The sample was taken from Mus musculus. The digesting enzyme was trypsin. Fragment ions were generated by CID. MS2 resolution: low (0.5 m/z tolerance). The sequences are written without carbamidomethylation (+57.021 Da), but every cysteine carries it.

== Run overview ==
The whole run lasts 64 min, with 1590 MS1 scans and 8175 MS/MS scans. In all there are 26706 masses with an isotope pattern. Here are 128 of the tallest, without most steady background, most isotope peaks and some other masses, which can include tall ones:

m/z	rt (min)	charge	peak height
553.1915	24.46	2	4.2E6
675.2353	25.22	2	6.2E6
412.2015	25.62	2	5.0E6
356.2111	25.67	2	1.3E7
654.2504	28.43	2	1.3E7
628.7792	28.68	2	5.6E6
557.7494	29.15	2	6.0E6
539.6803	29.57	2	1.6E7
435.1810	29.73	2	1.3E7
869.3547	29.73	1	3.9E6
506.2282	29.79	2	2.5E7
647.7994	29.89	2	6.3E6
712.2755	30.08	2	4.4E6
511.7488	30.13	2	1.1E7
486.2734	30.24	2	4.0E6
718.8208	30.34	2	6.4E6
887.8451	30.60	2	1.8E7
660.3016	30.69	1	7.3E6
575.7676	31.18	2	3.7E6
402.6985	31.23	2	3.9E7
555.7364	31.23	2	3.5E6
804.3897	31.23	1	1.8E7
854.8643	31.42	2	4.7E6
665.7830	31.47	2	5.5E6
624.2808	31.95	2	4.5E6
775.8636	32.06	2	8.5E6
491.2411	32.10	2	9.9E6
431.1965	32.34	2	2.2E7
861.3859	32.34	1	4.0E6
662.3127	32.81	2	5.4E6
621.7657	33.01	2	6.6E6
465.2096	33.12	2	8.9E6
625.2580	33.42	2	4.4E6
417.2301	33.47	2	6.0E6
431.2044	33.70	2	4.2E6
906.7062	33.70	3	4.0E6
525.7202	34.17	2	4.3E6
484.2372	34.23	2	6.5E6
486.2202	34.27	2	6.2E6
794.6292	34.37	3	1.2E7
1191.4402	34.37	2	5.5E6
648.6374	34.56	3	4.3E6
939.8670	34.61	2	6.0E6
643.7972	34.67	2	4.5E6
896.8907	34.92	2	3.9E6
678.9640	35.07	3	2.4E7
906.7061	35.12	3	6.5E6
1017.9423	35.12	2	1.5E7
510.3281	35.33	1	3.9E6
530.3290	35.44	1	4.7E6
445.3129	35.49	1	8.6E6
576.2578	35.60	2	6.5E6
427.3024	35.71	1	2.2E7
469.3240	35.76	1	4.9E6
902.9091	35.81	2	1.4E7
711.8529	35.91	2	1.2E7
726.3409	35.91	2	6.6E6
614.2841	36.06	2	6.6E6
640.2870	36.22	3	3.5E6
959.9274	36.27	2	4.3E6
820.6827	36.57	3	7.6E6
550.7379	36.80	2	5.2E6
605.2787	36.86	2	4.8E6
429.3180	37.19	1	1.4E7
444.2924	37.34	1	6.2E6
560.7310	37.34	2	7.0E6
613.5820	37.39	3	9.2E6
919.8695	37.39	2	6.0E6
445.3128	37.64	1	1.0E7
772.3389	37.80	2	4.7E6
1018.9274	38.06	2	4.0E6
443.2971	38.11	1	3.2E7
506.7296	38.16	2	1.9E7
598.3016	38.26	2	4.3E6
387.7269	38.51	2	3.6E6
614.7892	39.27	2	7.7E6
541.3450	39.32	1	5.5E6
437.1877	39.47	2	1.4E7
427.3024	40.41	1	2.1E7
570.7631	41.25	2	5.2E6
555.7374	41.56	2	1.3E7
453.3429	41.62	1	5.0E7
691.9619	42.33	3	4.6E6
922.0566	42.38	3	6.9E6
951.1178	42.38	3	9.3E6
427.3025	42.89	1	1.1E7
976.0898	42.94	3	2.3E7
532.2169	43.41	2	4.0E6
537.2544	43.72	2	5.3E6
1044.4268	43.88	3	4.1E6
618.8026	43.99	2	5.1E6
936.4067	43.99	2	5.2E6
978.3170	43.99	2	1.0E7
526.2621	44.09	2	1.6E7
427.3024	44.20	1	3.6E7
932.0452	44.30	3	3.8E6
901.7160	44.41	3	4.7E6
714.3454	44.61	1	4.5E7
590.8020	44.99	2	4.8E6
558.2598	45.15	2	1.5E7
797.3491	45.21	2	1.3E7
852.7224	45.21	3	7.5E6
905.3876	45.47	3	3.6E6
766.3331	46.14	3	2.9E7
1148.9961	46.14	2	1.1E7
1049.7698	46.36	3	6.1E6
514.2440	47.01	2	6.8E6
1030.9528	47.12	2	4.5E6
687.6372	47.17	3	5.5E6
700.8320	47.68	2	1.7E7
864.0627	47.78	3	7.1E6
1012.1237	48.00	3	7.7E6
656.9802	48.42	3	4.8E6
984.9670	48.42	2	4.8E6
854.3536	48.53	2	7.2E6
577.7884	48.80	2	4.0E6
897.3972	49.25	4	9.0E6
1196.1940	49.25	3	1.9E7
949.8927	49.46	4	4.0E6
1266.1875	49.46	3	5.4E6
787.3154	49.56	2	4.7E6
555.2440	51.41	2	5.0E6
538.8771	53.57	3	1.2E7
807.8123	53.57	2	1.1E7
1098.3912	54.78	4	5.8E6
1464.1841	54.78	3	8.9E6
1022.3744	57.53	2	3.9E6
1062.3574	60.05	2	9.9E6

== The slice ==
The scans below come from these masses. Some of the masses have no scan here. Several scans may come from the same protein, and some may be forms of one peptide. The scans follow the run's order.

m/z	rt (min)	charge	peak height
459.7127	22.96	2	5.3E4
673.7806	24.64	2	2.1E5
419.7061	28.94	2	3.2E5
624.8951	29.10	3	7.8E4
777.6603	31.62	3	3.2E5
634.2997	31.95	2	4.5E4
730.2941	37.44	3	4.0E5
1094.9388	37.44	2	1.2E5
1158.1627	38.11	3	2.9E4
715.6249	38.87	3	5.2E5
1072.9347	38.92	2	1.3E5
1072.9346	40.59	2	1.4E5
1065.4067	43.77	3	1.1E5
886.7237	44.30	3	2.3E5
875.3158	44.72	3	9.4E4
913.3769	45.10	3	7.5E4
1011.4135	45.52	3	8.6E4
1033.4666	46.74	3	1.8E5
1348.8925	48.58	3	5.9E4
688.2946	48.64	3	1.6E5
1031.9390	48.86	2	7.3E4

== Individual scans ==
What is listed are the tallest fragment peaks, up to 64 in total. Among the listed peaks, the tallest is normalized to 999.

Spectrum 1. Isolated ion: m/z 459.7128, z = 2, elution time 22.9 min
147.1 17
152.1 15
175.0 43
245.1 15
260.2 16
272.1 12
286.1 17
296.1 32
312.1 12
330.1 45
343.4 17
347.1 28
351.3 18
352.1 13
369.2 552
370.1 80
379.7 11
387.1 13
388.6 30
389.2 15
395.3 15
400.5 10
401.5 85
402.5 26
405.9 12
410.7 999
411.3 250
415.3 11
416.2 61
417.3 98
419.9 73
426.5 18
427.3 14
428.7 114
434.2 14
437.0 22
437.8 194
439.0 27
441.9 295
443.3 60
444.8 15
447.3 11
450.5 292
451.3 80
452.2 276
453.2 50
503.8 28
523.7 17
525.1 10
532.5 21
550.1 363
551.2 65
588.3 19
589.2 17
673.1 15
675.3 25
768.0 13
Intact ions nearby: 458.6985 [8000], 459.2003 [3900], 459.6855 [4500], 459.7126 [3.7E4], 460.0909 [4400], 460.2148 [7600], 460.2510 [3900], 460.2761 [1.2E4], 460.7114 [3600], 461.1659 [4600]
Annotated peaks: 175.0 (y1), 296.1 (b3-H3PO4), 369.2 (y3), 370.1 (y3 M+1), 410.7 (p-H3PO4^2), 450.5 (p-H2O^2), 452.2 (b4-H3PO4), 453.2 (b4-H3PO4 M+1), 550.1 (b4), 551.2 (b4 M+1)
ID: S[+79.9663]PERPPR, 50% or [-17.0265]-QTRT[+79.9663]PPR, 5% or none of these, 45%
More than one sequence is compatible with the scan.

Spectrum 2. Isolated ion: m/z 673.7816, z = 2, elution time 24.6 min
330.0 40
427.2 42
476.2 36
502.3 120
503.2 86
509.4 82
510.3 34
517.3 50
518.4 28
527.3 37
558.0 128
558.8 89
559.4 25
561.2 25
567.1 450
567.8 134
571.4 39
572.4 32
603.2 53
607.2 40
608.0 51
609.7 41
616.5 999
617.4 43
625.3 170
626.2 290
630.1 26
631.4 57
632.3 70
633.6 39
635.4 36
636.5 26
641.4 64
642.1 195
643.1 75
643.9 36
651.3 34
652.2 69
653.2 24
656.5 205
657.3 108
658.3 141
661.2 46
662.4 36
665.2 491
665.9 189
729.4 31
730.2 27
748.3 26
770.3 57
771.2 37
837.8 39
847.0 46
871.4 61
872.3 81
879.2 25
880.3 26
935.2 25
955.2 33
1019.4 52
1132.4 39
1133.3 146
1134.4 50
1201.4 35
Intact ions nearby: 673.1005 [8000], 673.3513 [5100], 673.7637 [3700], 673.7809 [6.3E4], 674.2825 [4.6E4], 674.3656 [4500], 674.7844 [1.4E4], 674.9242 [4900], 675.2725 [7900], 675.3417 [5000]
Annotated peaks: 476.2 (b4), 502.3 (y4), 567.1 (y9^2), 571.4 (y5-H3PO4), 651.3 (y5-H2O), 652.2 (y5-NH3), 653.2 (y5-NH3 M+1), 661.2 (b6-NH3), 665.2 (p-H2O^2), 770.3 (y6), 771.2 (y6 M+1), 871.4 (y7), 1132.4 (y9)
ID: TLNM[+15.9949]TTS[+79.9663]PEEK, 95%

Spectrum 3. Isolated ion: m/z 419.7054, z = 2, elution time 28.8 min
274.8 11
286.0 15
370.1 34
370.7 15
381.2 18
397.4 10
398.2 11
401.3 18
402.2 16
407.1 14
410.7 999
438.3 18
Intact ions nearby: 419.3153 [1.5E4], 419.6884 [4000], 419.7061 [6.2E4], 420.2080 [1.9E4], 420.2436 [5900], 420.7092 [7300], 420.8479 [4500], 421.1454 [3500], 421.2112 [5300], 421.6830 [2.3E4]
Annotated peaks: 370.1 (y8^2), 410.7 (p-H2O^2)
ID: [+43.0058]-GTGAAGSFK, 30% or none of these, 70%

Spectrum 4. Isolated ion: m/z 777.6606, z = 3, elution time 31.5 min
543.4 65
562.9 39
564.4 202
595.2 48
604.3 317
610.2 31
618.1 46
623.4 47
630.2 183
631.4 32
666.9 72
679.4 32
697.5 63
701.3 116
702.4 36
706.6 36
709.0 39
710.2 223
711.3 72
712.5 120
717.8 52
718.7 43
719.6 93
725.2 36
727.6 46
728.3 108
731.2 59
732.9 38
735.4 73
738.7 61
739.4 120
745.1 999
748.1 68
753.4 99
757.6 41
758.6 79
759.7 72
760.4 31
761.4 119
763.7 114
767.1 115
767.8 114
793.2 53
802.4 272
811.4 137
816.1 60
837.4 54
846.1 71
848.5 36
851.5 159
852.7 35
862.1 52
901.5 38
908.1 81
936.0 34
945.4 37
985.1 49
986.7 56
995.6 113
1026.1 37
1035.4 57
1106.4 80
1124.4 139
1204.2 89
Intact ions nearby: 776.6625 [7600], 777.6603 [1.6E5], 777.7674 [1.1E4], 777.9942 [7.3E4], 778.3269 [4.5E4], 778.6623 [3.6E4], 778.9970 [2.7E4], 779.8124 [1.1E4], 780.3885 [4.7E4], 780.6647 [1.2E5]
Annotated peaks: 564.4 (y11^2), 630.2 (y6), 631.4 (y6 M+1), 701.3 (y7), 702.4 (y7 M+1), 710.2 (a6), 712.5 (y13^2), 731.2 (b13-H3PO4^2), 745.1 (p-H3PO4^3), 767.1 (b14-H3PO4^2), 802.4 (b15-H3PO4^2), 851.5 (b15^2), 908.1 (b8), 995.6 (b19-H3PO4^2), 1106.4 (b10-H3PO4), 1204.2 (b10)
ID: SS[+79.9663]PKEEVAS[+79.9663]EPEEAASPTTPK, 80% or S[+79.9663]SPKEEVAS[+79.9663]EPEEAASPTTPK, 10%
Too few site-determining ions to place the modification firmly.

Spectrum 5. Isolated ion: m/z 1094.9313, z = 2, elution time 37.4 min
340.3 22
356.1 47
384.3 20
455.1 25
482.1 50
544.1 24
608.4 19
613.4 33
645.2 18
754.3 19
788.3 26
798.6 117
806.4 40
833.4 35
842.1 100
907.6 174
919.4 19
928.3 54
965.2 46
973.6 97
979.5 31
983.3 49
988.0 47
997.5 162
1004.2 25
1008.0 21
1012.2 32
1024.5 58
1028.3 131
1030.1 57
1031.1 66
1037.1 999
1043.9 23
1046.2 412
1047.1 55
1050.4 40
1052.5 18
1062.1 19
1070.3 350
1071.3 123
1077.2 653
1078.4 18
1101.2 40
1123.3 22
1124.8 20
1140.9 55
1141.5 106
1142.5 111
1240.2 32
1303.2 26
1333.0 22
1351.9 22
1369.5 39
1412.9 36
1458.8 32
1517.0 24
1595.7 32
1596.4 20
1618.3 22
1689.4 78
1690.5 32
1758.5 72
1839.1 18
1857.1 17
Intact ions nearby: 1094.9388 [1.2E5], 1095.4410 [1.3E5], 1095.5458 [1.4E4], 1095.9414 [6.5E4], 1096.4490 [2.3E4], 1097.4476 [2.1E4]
Annotated peaks: 384.3 (y4-H3PO4), 455.1 (y5-H3PO4), 482.1 (y4), 788.3 (y7-H2O), 798.6 (y14^2), 806.4 (y7), 842.1 (y15^2), 907.6 (y16^2), 973.6 (y8), 1046.2 (p-H3PO4^2), 1052.5 (y9-H2O), 1070.3 (y9), 1071.3 (y9 M+1), 1123.3 (y10-H2O), 1141.5 (y10), 1142.5 (y11-H3PO4), 1369.5 (y12), 1595.7 (y14)
ID: EMDMSPEEVAPS[+79.9663]PRAS[+79.9663]PAK, 90%

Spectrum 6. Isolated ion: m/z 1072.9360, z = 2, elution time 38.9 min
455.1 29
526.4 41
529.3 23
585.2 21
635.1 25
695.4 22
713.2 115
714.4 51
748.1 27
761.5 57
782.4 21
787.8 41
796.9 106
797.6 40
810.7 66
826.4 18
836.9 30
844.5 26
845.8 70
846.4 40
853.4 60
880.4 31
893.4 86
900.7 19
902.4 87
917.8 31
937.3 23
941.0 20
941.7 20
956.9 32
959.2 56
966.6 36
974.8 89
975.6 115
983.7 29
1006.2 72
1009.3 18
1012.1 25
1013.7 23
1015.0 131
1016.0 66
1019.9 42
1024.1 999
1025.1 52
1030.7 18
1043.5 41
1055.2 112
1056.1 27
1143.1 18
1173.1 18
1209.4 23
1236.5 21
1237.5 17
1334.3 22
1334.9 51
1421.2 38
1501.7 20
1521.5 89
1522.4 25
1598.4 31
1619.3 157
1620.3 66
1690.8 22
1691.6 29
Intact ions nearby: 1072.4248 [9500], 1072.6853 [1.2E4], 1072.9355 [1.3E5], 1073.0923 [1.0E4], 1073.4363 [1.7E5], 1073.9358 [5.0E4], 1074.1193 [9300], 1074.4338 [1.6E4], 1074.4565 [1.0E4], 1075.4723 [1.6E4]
Annotated peaks: 455.1 (b4), 526.4 (b5), 529.3 (y5), 695.4 (y7-H2O), 713.2 (y7), 714.4 (y7 M+1), 782.4 (y8-H3PO4), 796.9 (y15-H3PO4^2), 845.8 (y15^2), 853.4 (y16-H3PO4^2), 880.4 (y8), 893.4 (y16-H2O^2), 902.4 (y16^2), 937.3 (y9), 1024.1 (p-H3PO4^2), 1209.4 (y11-NH3), 1334.3 (b12-H3PO4), 1521.5 (y14-H3PO4), 1598.4 (b14-H2O), 1619.3 (y14), 1620.3 (y14 M+1)
ID: DIILAPES[+79.9663]CEGS[+79.9663]PSSAHSK, 90% or DIILAPES[+79.9663]CEGSPS[+79.9663]SAHSK, 5%
Too few site-determining ions to place the modification firmly.

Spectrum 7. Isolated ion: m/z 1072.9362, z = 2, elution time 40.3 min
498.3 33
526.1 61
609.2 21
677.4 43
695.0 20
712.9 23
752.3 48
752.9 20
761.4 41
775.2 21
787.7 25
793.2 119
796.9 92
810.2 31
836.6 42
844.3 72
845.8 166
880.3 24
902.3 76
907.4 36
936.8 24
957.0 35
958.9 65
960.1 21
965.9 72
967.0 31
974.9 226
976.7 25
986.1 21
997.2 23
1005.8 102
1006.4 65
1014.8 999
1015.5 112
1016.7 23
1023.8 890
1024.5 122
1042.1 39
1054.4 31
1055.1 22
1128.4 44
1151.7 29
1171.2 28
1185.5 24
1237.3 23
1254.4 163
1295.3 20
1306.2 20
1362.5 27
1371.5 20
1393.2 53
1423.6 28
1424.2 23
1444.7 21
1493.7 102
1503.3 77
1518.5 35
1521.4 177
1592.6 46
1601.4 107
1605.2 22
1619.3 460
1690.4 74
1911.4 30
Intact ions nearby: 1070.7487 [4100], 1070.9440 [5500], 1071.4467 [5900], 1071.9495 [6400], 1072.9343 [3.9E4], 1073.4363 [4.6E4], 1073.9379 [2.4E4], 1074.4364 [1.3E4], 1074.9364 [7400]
Same precursor as scan 6. A modification may sit on another residue here, which would move the fragments between the two sites. The peaks in common include that scan's b5, y14, y15^2 and y16^2.
Annotated peaks: 498.3 (a5), 526.1 (b5), 609.2 (y5), 695.0 (y7-H3PO4), 752.3 (b7), 775.2 (y7-H2O), 793.2 (y7), 796.9 (y15-H3PO4^2), 810.2 (y14^2), 845.8 (y15^2), 902.3 (y16^2), 907.4 (b17-H3PO4^2), 958.9 (y17^2), 960.1 (y8), 1015.5 (y18^2), 1023.8 (p-H3PO4^2), 1128.4 (b10), 1185.5 (b11), 1254.4 (b12-H3PO4), 1295.3 (y12-H3PO4), 1306.2 (y11), 1393.2 (y12), 1424.2 (y13-H3PO4), 1518.5 (b14-H2O), 1521.4 (y14-H3PO4), 1592.6 (y15-H3PO4), 1601.4 (y14-H2O), 1619.3 (y14), 1690.4 (y15), 1911.4 (b17)
ID: DIILAPESCEGS[+79.9663]PSS[+79.9663]AHSK, 55% or DIILAPESCEGS[+79.9663]PS[+79.9663]SAHSK, 25% or DIILAPESCEGS[+79.9663]PSSAHS[+79.9663]K, 10%
Too few site-determining ions to place the modification firmly.

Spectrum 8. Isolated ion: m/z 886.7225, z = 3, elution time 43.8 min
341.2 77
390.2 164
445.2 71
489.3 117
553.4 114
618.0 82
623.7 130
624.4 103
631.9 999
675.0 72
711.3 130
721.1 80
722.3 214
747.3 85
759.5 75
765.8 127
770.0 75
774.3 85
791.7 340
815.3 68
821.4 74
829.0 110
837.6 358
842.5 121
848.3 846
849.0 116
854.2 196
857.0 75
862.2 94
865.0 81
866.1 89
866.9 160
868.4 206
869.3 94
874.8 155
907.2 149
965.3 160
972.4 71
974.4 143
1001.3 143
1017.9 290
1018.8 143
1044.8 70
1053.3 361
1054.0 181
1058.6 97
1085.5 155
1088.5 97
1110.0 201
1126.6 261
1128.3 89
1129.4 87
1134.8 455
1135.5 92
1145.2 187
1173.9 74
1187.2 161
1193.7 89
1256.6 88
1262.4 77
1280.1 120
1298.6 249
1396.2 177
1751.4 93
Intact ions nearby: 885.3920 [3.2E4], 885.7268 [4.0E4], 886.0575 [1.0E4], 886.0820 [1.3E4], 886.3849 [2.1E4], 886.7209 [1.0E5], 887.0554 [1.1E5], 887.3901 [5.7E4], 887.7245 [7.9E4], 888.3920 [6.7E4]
Annotated peaks: 341.2 (a4), 390.2 (y3), 489.3 (y4), 553.4 (b6), 618.0 (y5), 631.9 (y10^2), 711.3 (b8), 722.3 (y11^2), 747.3 (y6 or b15^2), 765.8 (y12^2), 854.2 (p-H3PO4^3), 866.1 (y14^2), 907.2 (y7), 965.3 (y16-H2O^2), 972.4 (b19-H3PO4^2), 974.4 (y16^2), 1017.9 (y17^2), 1053.3 (y18^2), 1085.5 (b20^2), 1110.0 (y19^2), 1128.3 (b12), 1134.8 (b21^2), 1145.2 (y20^2), 1256.6 (b23^2), 1262.4 (y10), 1298.6 (b14-H3PO4)
ID: LAALALASSENSST[+79.9663]PEECEEVNEK, 75% or LAALALASSENSS[+79.9663]TPEECEEVNEK, 15%
Too few site-determining ions to place the modification firmly.

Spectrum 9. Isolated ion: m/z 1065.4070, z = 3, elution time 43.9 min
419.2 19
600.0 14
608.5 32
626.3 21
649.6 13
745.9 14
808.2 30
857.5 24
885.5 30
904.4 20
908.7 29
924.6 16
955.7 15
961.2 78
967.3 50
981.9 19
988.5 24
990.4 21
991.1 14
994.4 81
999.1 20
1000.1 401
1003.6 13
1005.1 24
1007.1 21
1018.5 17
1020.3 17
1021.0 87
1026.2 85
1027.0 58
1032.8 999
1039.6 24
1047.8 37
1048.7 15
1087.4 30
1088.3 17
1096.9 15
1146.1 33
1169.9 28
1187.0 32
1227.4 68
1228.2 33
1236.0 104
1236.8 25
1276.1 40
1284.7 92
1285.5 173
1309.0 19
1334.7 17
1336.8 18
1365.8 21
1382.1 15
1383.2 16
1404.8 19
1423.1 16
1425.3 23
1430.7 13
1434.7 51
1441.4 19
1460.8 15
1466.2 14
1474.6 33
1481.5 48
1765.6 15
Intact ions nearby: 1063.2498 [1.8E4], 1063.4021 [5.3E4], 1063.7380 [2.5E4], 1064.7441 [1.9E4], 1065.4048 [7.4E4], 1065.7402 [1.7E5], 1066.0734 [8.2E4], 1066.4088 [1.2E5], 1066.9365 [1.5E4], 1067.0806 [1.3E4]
Annotated peaks: 626.3 (b6), 808.2 (y15-H3PO4^2), 885.5 (y8), 904.4 (b8), 1026.2 (y26-NH3^3 or y26-H2O^3), 1032.8 (p-H3PO4^3), 1039.6 (y18-H3PO4^2), 1087.4 (y10), 1146.1 (y19^2), 1227.4 (y20^2), 1236.0 (y21-H3PO4^2), 1276.1 (y21-H2O^2), 1284.7 (y21^2), 1434.7 (y24^2), 1474.6 (y13)
ID: TPQSLVDYDS[+79.9663]S[+79.9663]EAS[+79.9663]EEETTSEHLANSK, 40% or TPQSLVDYDS[+79.9663]S[+79.9663]EASEEETT[+79.9663]SEHLANSK, 10% or TPQSLVDYDS[+79.9663]S[+79.9663]EASEEET[+79.9663]TSEHLANSK, 5% or TPQSLVDYDS[+79.9663]SEAS[+79.9663]EEETT[+79.9663]SEHLANSK, 5% or none of these, 40%
Too few site-determining ions to place the modification firmly.

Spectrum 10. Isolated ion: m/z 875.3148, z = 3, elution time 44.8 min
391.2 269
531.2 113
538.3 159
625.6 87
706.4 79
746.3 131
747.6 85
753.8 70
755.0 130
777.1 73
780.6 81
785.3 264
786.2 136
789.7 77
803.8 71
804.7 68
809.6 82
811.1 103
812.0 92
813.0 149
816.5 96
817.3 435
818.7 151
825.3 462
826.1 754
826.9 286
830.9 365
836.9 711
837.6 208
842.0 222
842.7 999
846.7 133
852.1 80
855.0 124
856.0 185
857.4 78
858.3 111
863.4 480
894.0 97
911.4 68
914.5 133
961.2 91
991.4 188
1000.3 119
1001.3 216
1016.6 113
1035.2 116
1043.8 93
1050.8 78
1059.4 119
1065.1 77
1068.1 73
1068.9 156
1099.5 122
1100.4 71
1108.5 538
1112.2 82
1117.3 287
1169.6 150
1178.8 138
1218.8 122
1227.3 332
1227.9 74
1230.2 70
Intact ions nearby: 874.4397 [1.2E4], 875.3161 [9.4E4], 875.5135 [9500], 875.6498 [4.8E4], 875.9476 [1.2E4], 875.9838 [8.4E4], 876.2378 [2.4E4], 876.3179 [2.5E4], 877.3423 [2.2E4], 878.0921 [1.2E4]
Annotated peaks: 391.2 (y3), 538.3 (y4), 706.4 (b13-H3PO4^2), 746.3 (b13-H2O^2), 785.3 (y6), 786.2 (y6 M+1), 789.7 (y19^3), 818.7 (y20^3), 842.7 (p-H3PO4^3), 856.0 (b15^2), 911.4 (b16-H2O^2), 914.5 (y7), 991.4 (b17-H2O^2), 1000.3 (b17^2), 1001.3 (y8), 1043.8 (b18^2), 1108.5 (b19-H2O^2), 1117.3 (b19^2 or b20-H3PO4^2), 1227.3 (y20^2)
ID: AVSGYQS[+79.9663]HDDS[+79.9663]SDNSECSFPFK, 20% or AVS[+79.9663]GYQS[+79.9663]HDDSSDNSECSFPFK, 20% or AVS[+79.9663]GYQSHDDS[+79.9663]SDNSECSFPFK, 20% or AVS[+79.9663]GYQSHDDSS[+79.9663]DNSECSFPFK, 10% or none of these, 30%
Too few site-determining ions to place the modification firmly.

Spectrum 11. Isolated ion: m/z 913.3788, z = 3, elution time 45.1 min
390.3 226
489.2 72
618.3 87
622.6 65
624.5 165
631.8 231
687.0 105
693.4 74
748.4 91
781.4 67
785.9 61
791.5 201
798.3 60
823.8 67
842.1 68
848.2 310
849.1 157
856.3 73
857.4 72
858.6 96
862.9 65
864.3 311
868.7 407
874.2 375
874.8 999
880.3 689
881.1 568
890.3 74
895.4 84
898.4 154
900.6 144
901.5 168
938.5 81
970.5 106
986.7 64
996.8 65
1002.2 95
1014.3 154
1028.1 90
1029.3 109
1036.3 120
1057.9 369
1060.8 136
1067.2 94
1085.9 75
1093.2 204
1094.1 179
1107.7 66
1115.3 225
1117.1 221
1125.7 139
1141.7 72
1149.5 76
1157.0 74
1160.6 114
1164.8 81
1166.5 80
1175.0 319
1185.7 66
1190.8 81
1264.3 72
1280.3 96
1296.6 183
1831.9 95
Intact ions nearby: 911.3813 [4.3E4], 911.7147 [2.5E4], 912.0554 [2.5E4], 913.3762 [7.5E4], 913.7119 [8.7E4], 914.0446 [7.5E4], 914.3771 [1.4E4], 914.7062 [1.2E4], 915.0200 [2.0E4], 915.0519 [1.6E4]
Annotated peaks: 390.3 (y3), 489.2 (y4), 618.3 (y5), 624.5 (b7), 631.8 (y10^2), 693.4 (b8-H2O), 798.3 (b9), 880.3 (p-H3PO4^3), 890.3 (y7-NH3), 996.8 (b18^2), 1014.3 (y16^2), 1036.3 (y8), 1057.9 (y17^2), 1060.8 (b19^2), 1093.2 (y18^2), 1125.7 (b20^2), 1175.0 (b21^2), 1185.7 (y20^2), 1264.3 (y23-H3PO4^2), 1296.6 (b23^2), 1831.9 (b17)
ID: LAALALASSENS[+79.9663]ST[+79.9663]PEECEEVNEK, 45% or LAALALASSENSS[+79.9663]T[+79.9663]PEECEEVNEK, 30% or LAALALASSENS[+79.9663]S[+79.9663]TPEECEEVNEK, 20%
Too few site-determining ions to place the modification firmly.

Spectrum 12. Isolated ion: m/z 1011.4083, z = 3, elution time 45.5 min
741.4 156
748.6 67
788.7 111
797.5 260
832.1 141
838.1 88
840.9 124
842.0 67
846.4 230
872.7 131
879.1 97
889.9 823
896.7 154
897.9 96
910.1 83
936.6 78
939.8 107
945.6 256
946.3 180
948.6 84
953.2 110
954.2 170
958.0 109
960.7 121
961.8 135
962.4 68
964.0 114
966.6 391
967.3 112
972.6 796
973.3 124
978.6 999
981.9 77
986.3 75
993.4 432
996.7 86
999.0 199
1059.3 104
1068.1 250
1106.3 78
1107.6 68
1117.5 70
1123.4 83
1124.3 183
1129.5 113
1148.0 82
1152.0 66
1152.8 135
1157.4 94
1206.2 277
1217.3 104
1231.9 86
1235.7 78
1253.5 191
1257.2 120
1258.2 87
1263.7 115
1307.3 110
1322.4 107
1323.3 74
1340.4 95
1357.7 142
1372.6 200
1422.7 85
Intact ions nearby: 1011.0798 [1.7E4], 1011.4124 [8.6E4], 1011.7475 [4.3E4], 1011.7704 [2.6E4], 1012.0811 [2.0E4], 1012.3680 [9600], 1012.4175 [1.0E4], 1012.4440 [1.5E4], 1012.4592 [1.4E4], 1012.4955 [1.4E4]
Annotated peaks: 846.4 (y14^2), 889.9 (y15^2), 966.6 (b17-H2O^2), 978.6 (p-H3PO4^3), 993.4 (b9-H2O), 1068.1 (y18^2), 1206.2 (y20^2), 1235.7 (b11-H2O), 1253.5 (b11), 1263.7 (y21^2), 1307.3 (y22^2), 1357.7 (y23^2)
ID: STETSDFENIESPLNERGS[+79.9663]STS[+79.9663]VDNR as its M+1 isotope, 20% or STETSDFENIESPLNERGSS[+79.9663]TS[+79.9663]VDNR as its M+1 isotope, 20% or STETSDFENIESPLNERGS[+79.9663]S[+79.9663]TSVDNR as its M+1 isotope, 15% or STETSDFENIESPLNERGS[+79.9663]ST[+79.9663]SVDNR as its M+1 isotope, 10% or none of these, 35%
Too few site-determining ions to place the modification firmly.

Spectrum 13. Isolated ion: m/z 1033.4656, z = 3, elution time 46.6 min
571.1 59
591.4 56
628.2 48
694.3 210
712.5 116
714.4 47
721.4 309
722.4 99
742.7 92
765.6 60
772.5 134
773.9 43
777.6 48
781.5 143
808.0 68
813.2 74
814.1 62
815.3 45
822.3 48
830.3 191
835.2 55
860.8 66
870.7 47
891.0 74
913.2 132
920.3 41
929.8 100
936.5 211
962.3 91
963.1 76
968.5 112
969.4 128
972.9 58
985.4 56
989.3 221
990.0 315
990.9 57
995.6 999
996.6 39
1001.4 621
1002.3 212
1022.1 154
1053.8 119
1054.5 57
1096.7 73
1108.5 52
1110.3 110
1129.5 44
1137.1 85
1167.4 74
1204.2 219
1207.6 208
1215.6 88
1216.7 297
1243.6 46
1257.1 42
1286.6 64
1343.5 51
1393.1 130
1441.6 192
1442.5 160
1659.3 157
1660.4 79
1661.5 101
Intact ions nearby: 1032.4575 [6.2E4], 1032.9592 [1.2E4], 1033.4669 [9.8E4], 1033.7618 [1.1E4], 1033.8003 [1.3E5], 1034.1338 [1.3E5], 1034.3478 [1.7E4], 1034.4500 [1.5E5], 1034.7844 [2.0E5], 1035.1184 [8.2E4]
Annotated peaks: 721.4 (b12^2), 772.5 (b14-H3PO4^2), 1257.1 (b22^2), 1441.6 (b12), 1442.5 (b12 M+1)
ID: [+42.0106]-CLPMSLM[+15.9949]SQS[+79.9663]PALSSDSENILLEYFK, 20% or [+42.0106]-CLPM[+15.9949]SLMSQS[+79.9663]PALSSDSENILLEYFK, 15% or NDLFASKCADLSMDSVKTSDVNEIGS[+79.9663]SK, 15% or [+42.0106]-CLPMSLM[+15.9949]S[+79.9663]QSPALSSDSENILLEYFK, 10% or none of these, 40%

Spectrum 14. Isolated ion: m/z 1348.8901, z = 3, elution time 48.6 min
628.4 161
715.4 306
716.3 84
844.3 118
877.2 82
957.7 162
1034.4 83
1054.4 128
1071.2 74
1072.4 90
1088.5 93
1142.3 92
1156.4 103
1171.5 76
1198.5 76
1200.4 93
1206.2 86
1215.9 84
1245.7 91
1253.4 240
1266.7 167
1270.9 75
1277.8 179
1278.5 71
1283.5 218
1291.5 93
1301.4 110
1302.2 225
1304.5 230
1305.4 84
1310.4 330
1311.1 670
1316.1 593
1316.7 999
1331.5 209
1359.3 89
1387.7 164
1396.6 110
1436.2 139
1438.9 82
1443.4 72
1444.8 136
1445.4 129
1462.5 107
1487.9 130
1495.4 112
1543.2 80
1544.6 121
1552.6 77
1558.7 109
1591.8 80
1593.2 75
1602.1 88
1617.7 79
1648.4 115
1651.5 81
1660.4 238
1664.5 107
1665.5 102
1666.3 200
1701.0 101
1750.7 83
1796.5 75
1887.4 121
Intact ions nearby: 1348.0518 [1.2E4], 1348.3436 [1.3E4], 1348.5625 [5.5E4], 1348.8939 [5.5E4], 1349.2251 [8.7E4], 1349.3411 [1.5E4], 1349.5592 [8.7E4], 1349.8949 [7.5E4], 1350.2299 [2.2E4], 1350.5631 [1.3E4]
Annotated peaks: 628.4 (y5), 715.4 (y6), 716.3 (y6 M+1), 844.3 (y7), 957.7 (y8), 1088.5 (y18^2), 1156.4 (b10), 1200.4 (y10), 1215.9 (y20^2 or y31^3), 1253.4 (y32^3), 1301.4 (y22^2), 1310.4 (y23-H3PO4^2 or b12-H2O), 1316.7 (p-H3PO4^3), 1359.3 (y23^2), 1436.2 (y25-H2O^2), 1438.9 (b26-H3PO4^2), 1443.4 (b13), 1445.4 (y25^2), 1462.5 (y12), 1487.9 (b26^2), 1544.6 (b27^2), 1552.6 (b28-H3PO4^2), 1660.4 (b30-H3PO4^2)
ID: SLSLQQQQQDGDN[+0.9840]GDSS[+79.9663]KS[+79.9663]TETSDFENIESPLNER, 80% or SLSLQQQQQDGDNGDSS[+79.9663]KS[+79.9663]TETSDFEN[+0.9840]IESPLNER, 5% or none of these, 15%

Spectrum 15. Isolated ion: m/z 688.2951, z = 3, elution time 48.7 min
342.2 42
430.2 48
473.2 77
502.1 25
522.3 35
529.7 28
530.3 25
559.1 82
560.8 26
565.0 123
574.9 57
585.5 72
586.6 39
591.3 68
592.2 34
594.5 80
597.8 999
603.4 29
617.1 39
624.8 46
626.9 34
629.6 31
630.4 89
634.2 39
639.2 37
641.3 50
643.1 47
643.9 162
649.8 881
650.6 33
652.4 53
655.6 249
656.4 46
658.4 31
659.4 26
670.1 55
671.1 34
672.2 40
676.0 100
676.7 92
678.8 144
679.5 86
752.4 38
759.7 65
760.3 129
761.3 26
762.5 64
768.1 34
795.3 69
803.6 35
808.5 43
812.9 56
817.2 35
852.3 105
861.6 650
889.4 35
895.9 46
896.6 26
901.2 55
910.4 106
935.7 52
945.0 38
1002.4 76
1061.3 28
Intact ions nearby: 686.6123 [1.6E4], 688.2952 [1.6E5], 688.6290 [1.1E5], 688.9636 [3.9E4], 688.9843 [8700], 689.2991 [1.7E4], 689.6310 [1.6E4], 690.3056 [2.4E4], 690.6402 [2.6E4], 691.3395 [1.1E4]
Annotated peaks: 342.2 (b3), 430.2 (y3), 597.8 (y15-H3PO4^3), 603.4 (b11-H3PO4^2), 630.4 (y10^2 or y15^3), 655.6 (p-H3PO4^3), 678.8 (y11^2 or b12-H2O^2), 760.3 (y6), 761.3 (y6 M+1), 762.5 (y12^2), 861.6 (y14^2 or b15-H3PO4^2), 889.4 (y7), 910.4 (b15^2 or b16-H3PO4^2), 945.0 (y15^2), 1002.4 (y8), 1061.3 (b9)
ID: SSS[+79.9663]PTS[+79.9663]PTRLEAQMWPK, 75% or SSSPT[+79.9663]S[+79.9663]PTRLEAQMWPK, 10% or none of these, 15%
Too few site-determining ions to place the modification firmly.

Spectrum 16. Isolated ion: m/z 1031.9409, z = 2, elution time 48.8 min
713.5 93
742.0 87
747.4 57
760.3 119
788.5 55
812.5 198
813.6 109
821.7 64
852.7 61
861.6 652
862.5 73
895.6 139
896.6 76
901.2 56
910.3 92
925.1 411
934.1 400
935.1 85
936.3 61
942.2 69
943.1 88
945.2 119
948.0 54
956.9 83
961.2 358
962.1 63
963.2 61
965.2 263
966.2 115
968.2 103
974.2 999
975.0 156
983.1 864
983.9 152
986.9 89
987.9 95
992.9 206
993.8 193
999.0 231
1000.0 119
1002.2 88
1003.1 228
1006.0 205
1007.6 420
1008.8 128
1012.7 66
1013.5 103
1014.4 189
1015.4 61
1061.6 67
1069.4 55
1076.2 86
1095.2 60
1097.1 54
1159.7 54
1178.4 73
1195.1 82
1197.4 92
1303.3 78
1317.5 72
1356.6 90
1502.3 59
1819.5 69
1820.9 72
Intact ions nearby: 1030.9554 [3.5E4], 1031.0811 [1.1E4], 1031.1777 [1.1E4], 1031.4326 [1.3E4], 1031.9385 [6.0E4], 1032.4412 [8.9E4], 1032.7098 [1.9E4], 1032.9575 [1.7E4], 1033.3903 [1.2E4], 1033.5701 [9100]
Annotated peaks: 713.5 (y12-H3PO4^2), 760.3 (y6), 812.5 (y14-H3PO4^2), 861.6 (y14^2 or b15-H3PO4^2), 910.3 (b15^2 or b16-H3PO4^2), 945.2 (y15^2), 983.1 (p-H3PO4^2), 1356.6 (y11 or b12-H2O)
ID: SSS[+79.9663]PTS[+79.9663]PTRLEAQMWPK, 60% or SSSPT[+79.9663]S[+79.9663]PTRLEAQMWPK, 10% or SSS[+79.9663]PTSPT[+79.9663]RLEAQMWPK, 5% or S[+79.9663]SSPTS[+79.9663]PTRLEAQMWPK, 5% or none of these, 20%
Too few site-determining ions to place the modification firmly.

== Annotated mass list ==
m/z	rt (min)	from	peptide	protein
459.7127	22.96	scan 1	S[+79.9663]PERPPR (uncertain)	-
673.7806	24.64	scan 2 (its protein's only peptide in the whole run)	TLNM[+15.9949]TTS[+79.9663]PEEK	Gmps (rests on one peptide)
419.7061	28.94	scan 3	[+43.0058]-GTGAAGSFK (only a guess)	H1-1, if the peptide is right
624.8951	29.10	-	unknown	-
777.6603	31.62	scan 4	SS[+79.9663]PKEEVAS[+79.9663]EPEEAASPTTPK (site uncertain)	Nop56
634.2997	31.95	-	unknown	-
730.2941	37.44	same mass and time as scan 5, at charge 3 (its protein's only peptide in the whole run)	EMDMSPEEVAPS[+79.9663]PRAS[+79.9663]PAK	Trim32 (rests on one peptide)
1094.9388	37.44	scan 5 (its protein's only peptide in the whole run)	EMDMSPEEVAPS[+79.9663]PRAS[+79.9663]PAK	Trim32 (rests on one peptide)
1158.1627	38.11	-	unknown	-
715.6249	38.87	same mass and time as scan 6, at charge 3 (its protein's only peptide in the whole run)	DIILAPES[+79.9663]CEGS[+79.9663]PSSAHSK (site uncertain)	Llgl1 (rests on one peptide)
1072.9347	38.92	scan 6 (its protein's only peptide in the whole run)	DIILAPES[+79.9663]CEGS[+79.9663]PSSAHSK (site uncertain)	Llgl1 (rests on one peptide)
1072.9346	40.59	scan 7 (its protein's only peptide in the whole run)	DIILAPESCEGS[+79.9663]PSS[+79.9663]AHSK (site uncertain)	Llgl1 (rests on one peptide)
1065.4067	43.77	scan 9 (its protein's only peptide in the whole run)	TPQSLVDYDS[+79.9663]S[+79.9663]EAS[+79.9663]EEETTSEHLANSK (only a guess)	Lins1, if the peptide is right (rests on one peptide)
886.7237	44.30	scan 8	LAALALASSENSST[+79.9663]PEECEEVNEK (site uncertain)	Nop56
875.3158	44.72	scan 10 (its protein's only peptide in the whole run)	AVSGYQS[+79.9663]HDDS[+79.9663]SDNSECSFPFK (only a guess)	Zmym2, if the peptide is right (rests on one peptide)
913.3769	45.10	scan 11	LAALALASSENS[+79.9663]ST[+79.9663]PEECEEVNEK (site uncertain)	Nop56
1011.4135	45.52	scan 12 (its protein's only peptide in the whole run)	STETSDFENIESPLNERGS[+79.9663]STS[+79.9663]VDNR as its M+1 isotope (only a guess)	Usp47, if the peptide is right (rests on one peptide)
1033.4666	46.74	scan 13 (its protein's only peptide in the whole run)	[+42.0106]-CLPMSLM[+15.9949]SQS[+79.9663]PALSSDSENILLEYFK (only a guess)	Gvin-ps2, if the peptide is right (rests on one peptide)
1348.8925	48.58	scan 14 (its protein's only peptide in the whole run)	SLSLQQQQQDGDN[+0.9840]GDSS[+79.9663]KS[+79.9663]TETSDFENIESPLNER (uncertain)	Usp47 (rests on one peptide)
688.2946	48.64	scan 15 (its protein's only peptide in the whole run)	SSS[+79.9663]PTS[+79.9663]PTRLEAQMWPK (site uncertain)	Uncharacterized protein C19orf44 homolog (Q922C1) (rests on one peptide)
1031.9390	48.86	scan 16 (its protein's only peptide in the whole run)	SSS[+79.9663]PTS[+79.9663]PTRLEAQMWPK (site uncertain)	Uncharacterized protein C19orf44 homolog (Q922C1) (rests on one peptide)

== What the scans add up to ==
- Scans 4, 8 and 11: 2 peptides of Nucleolar protein 56 (Nop56, Q9D6Z1). These scans cover residues 454-477 and 528-548 of its 580 residues.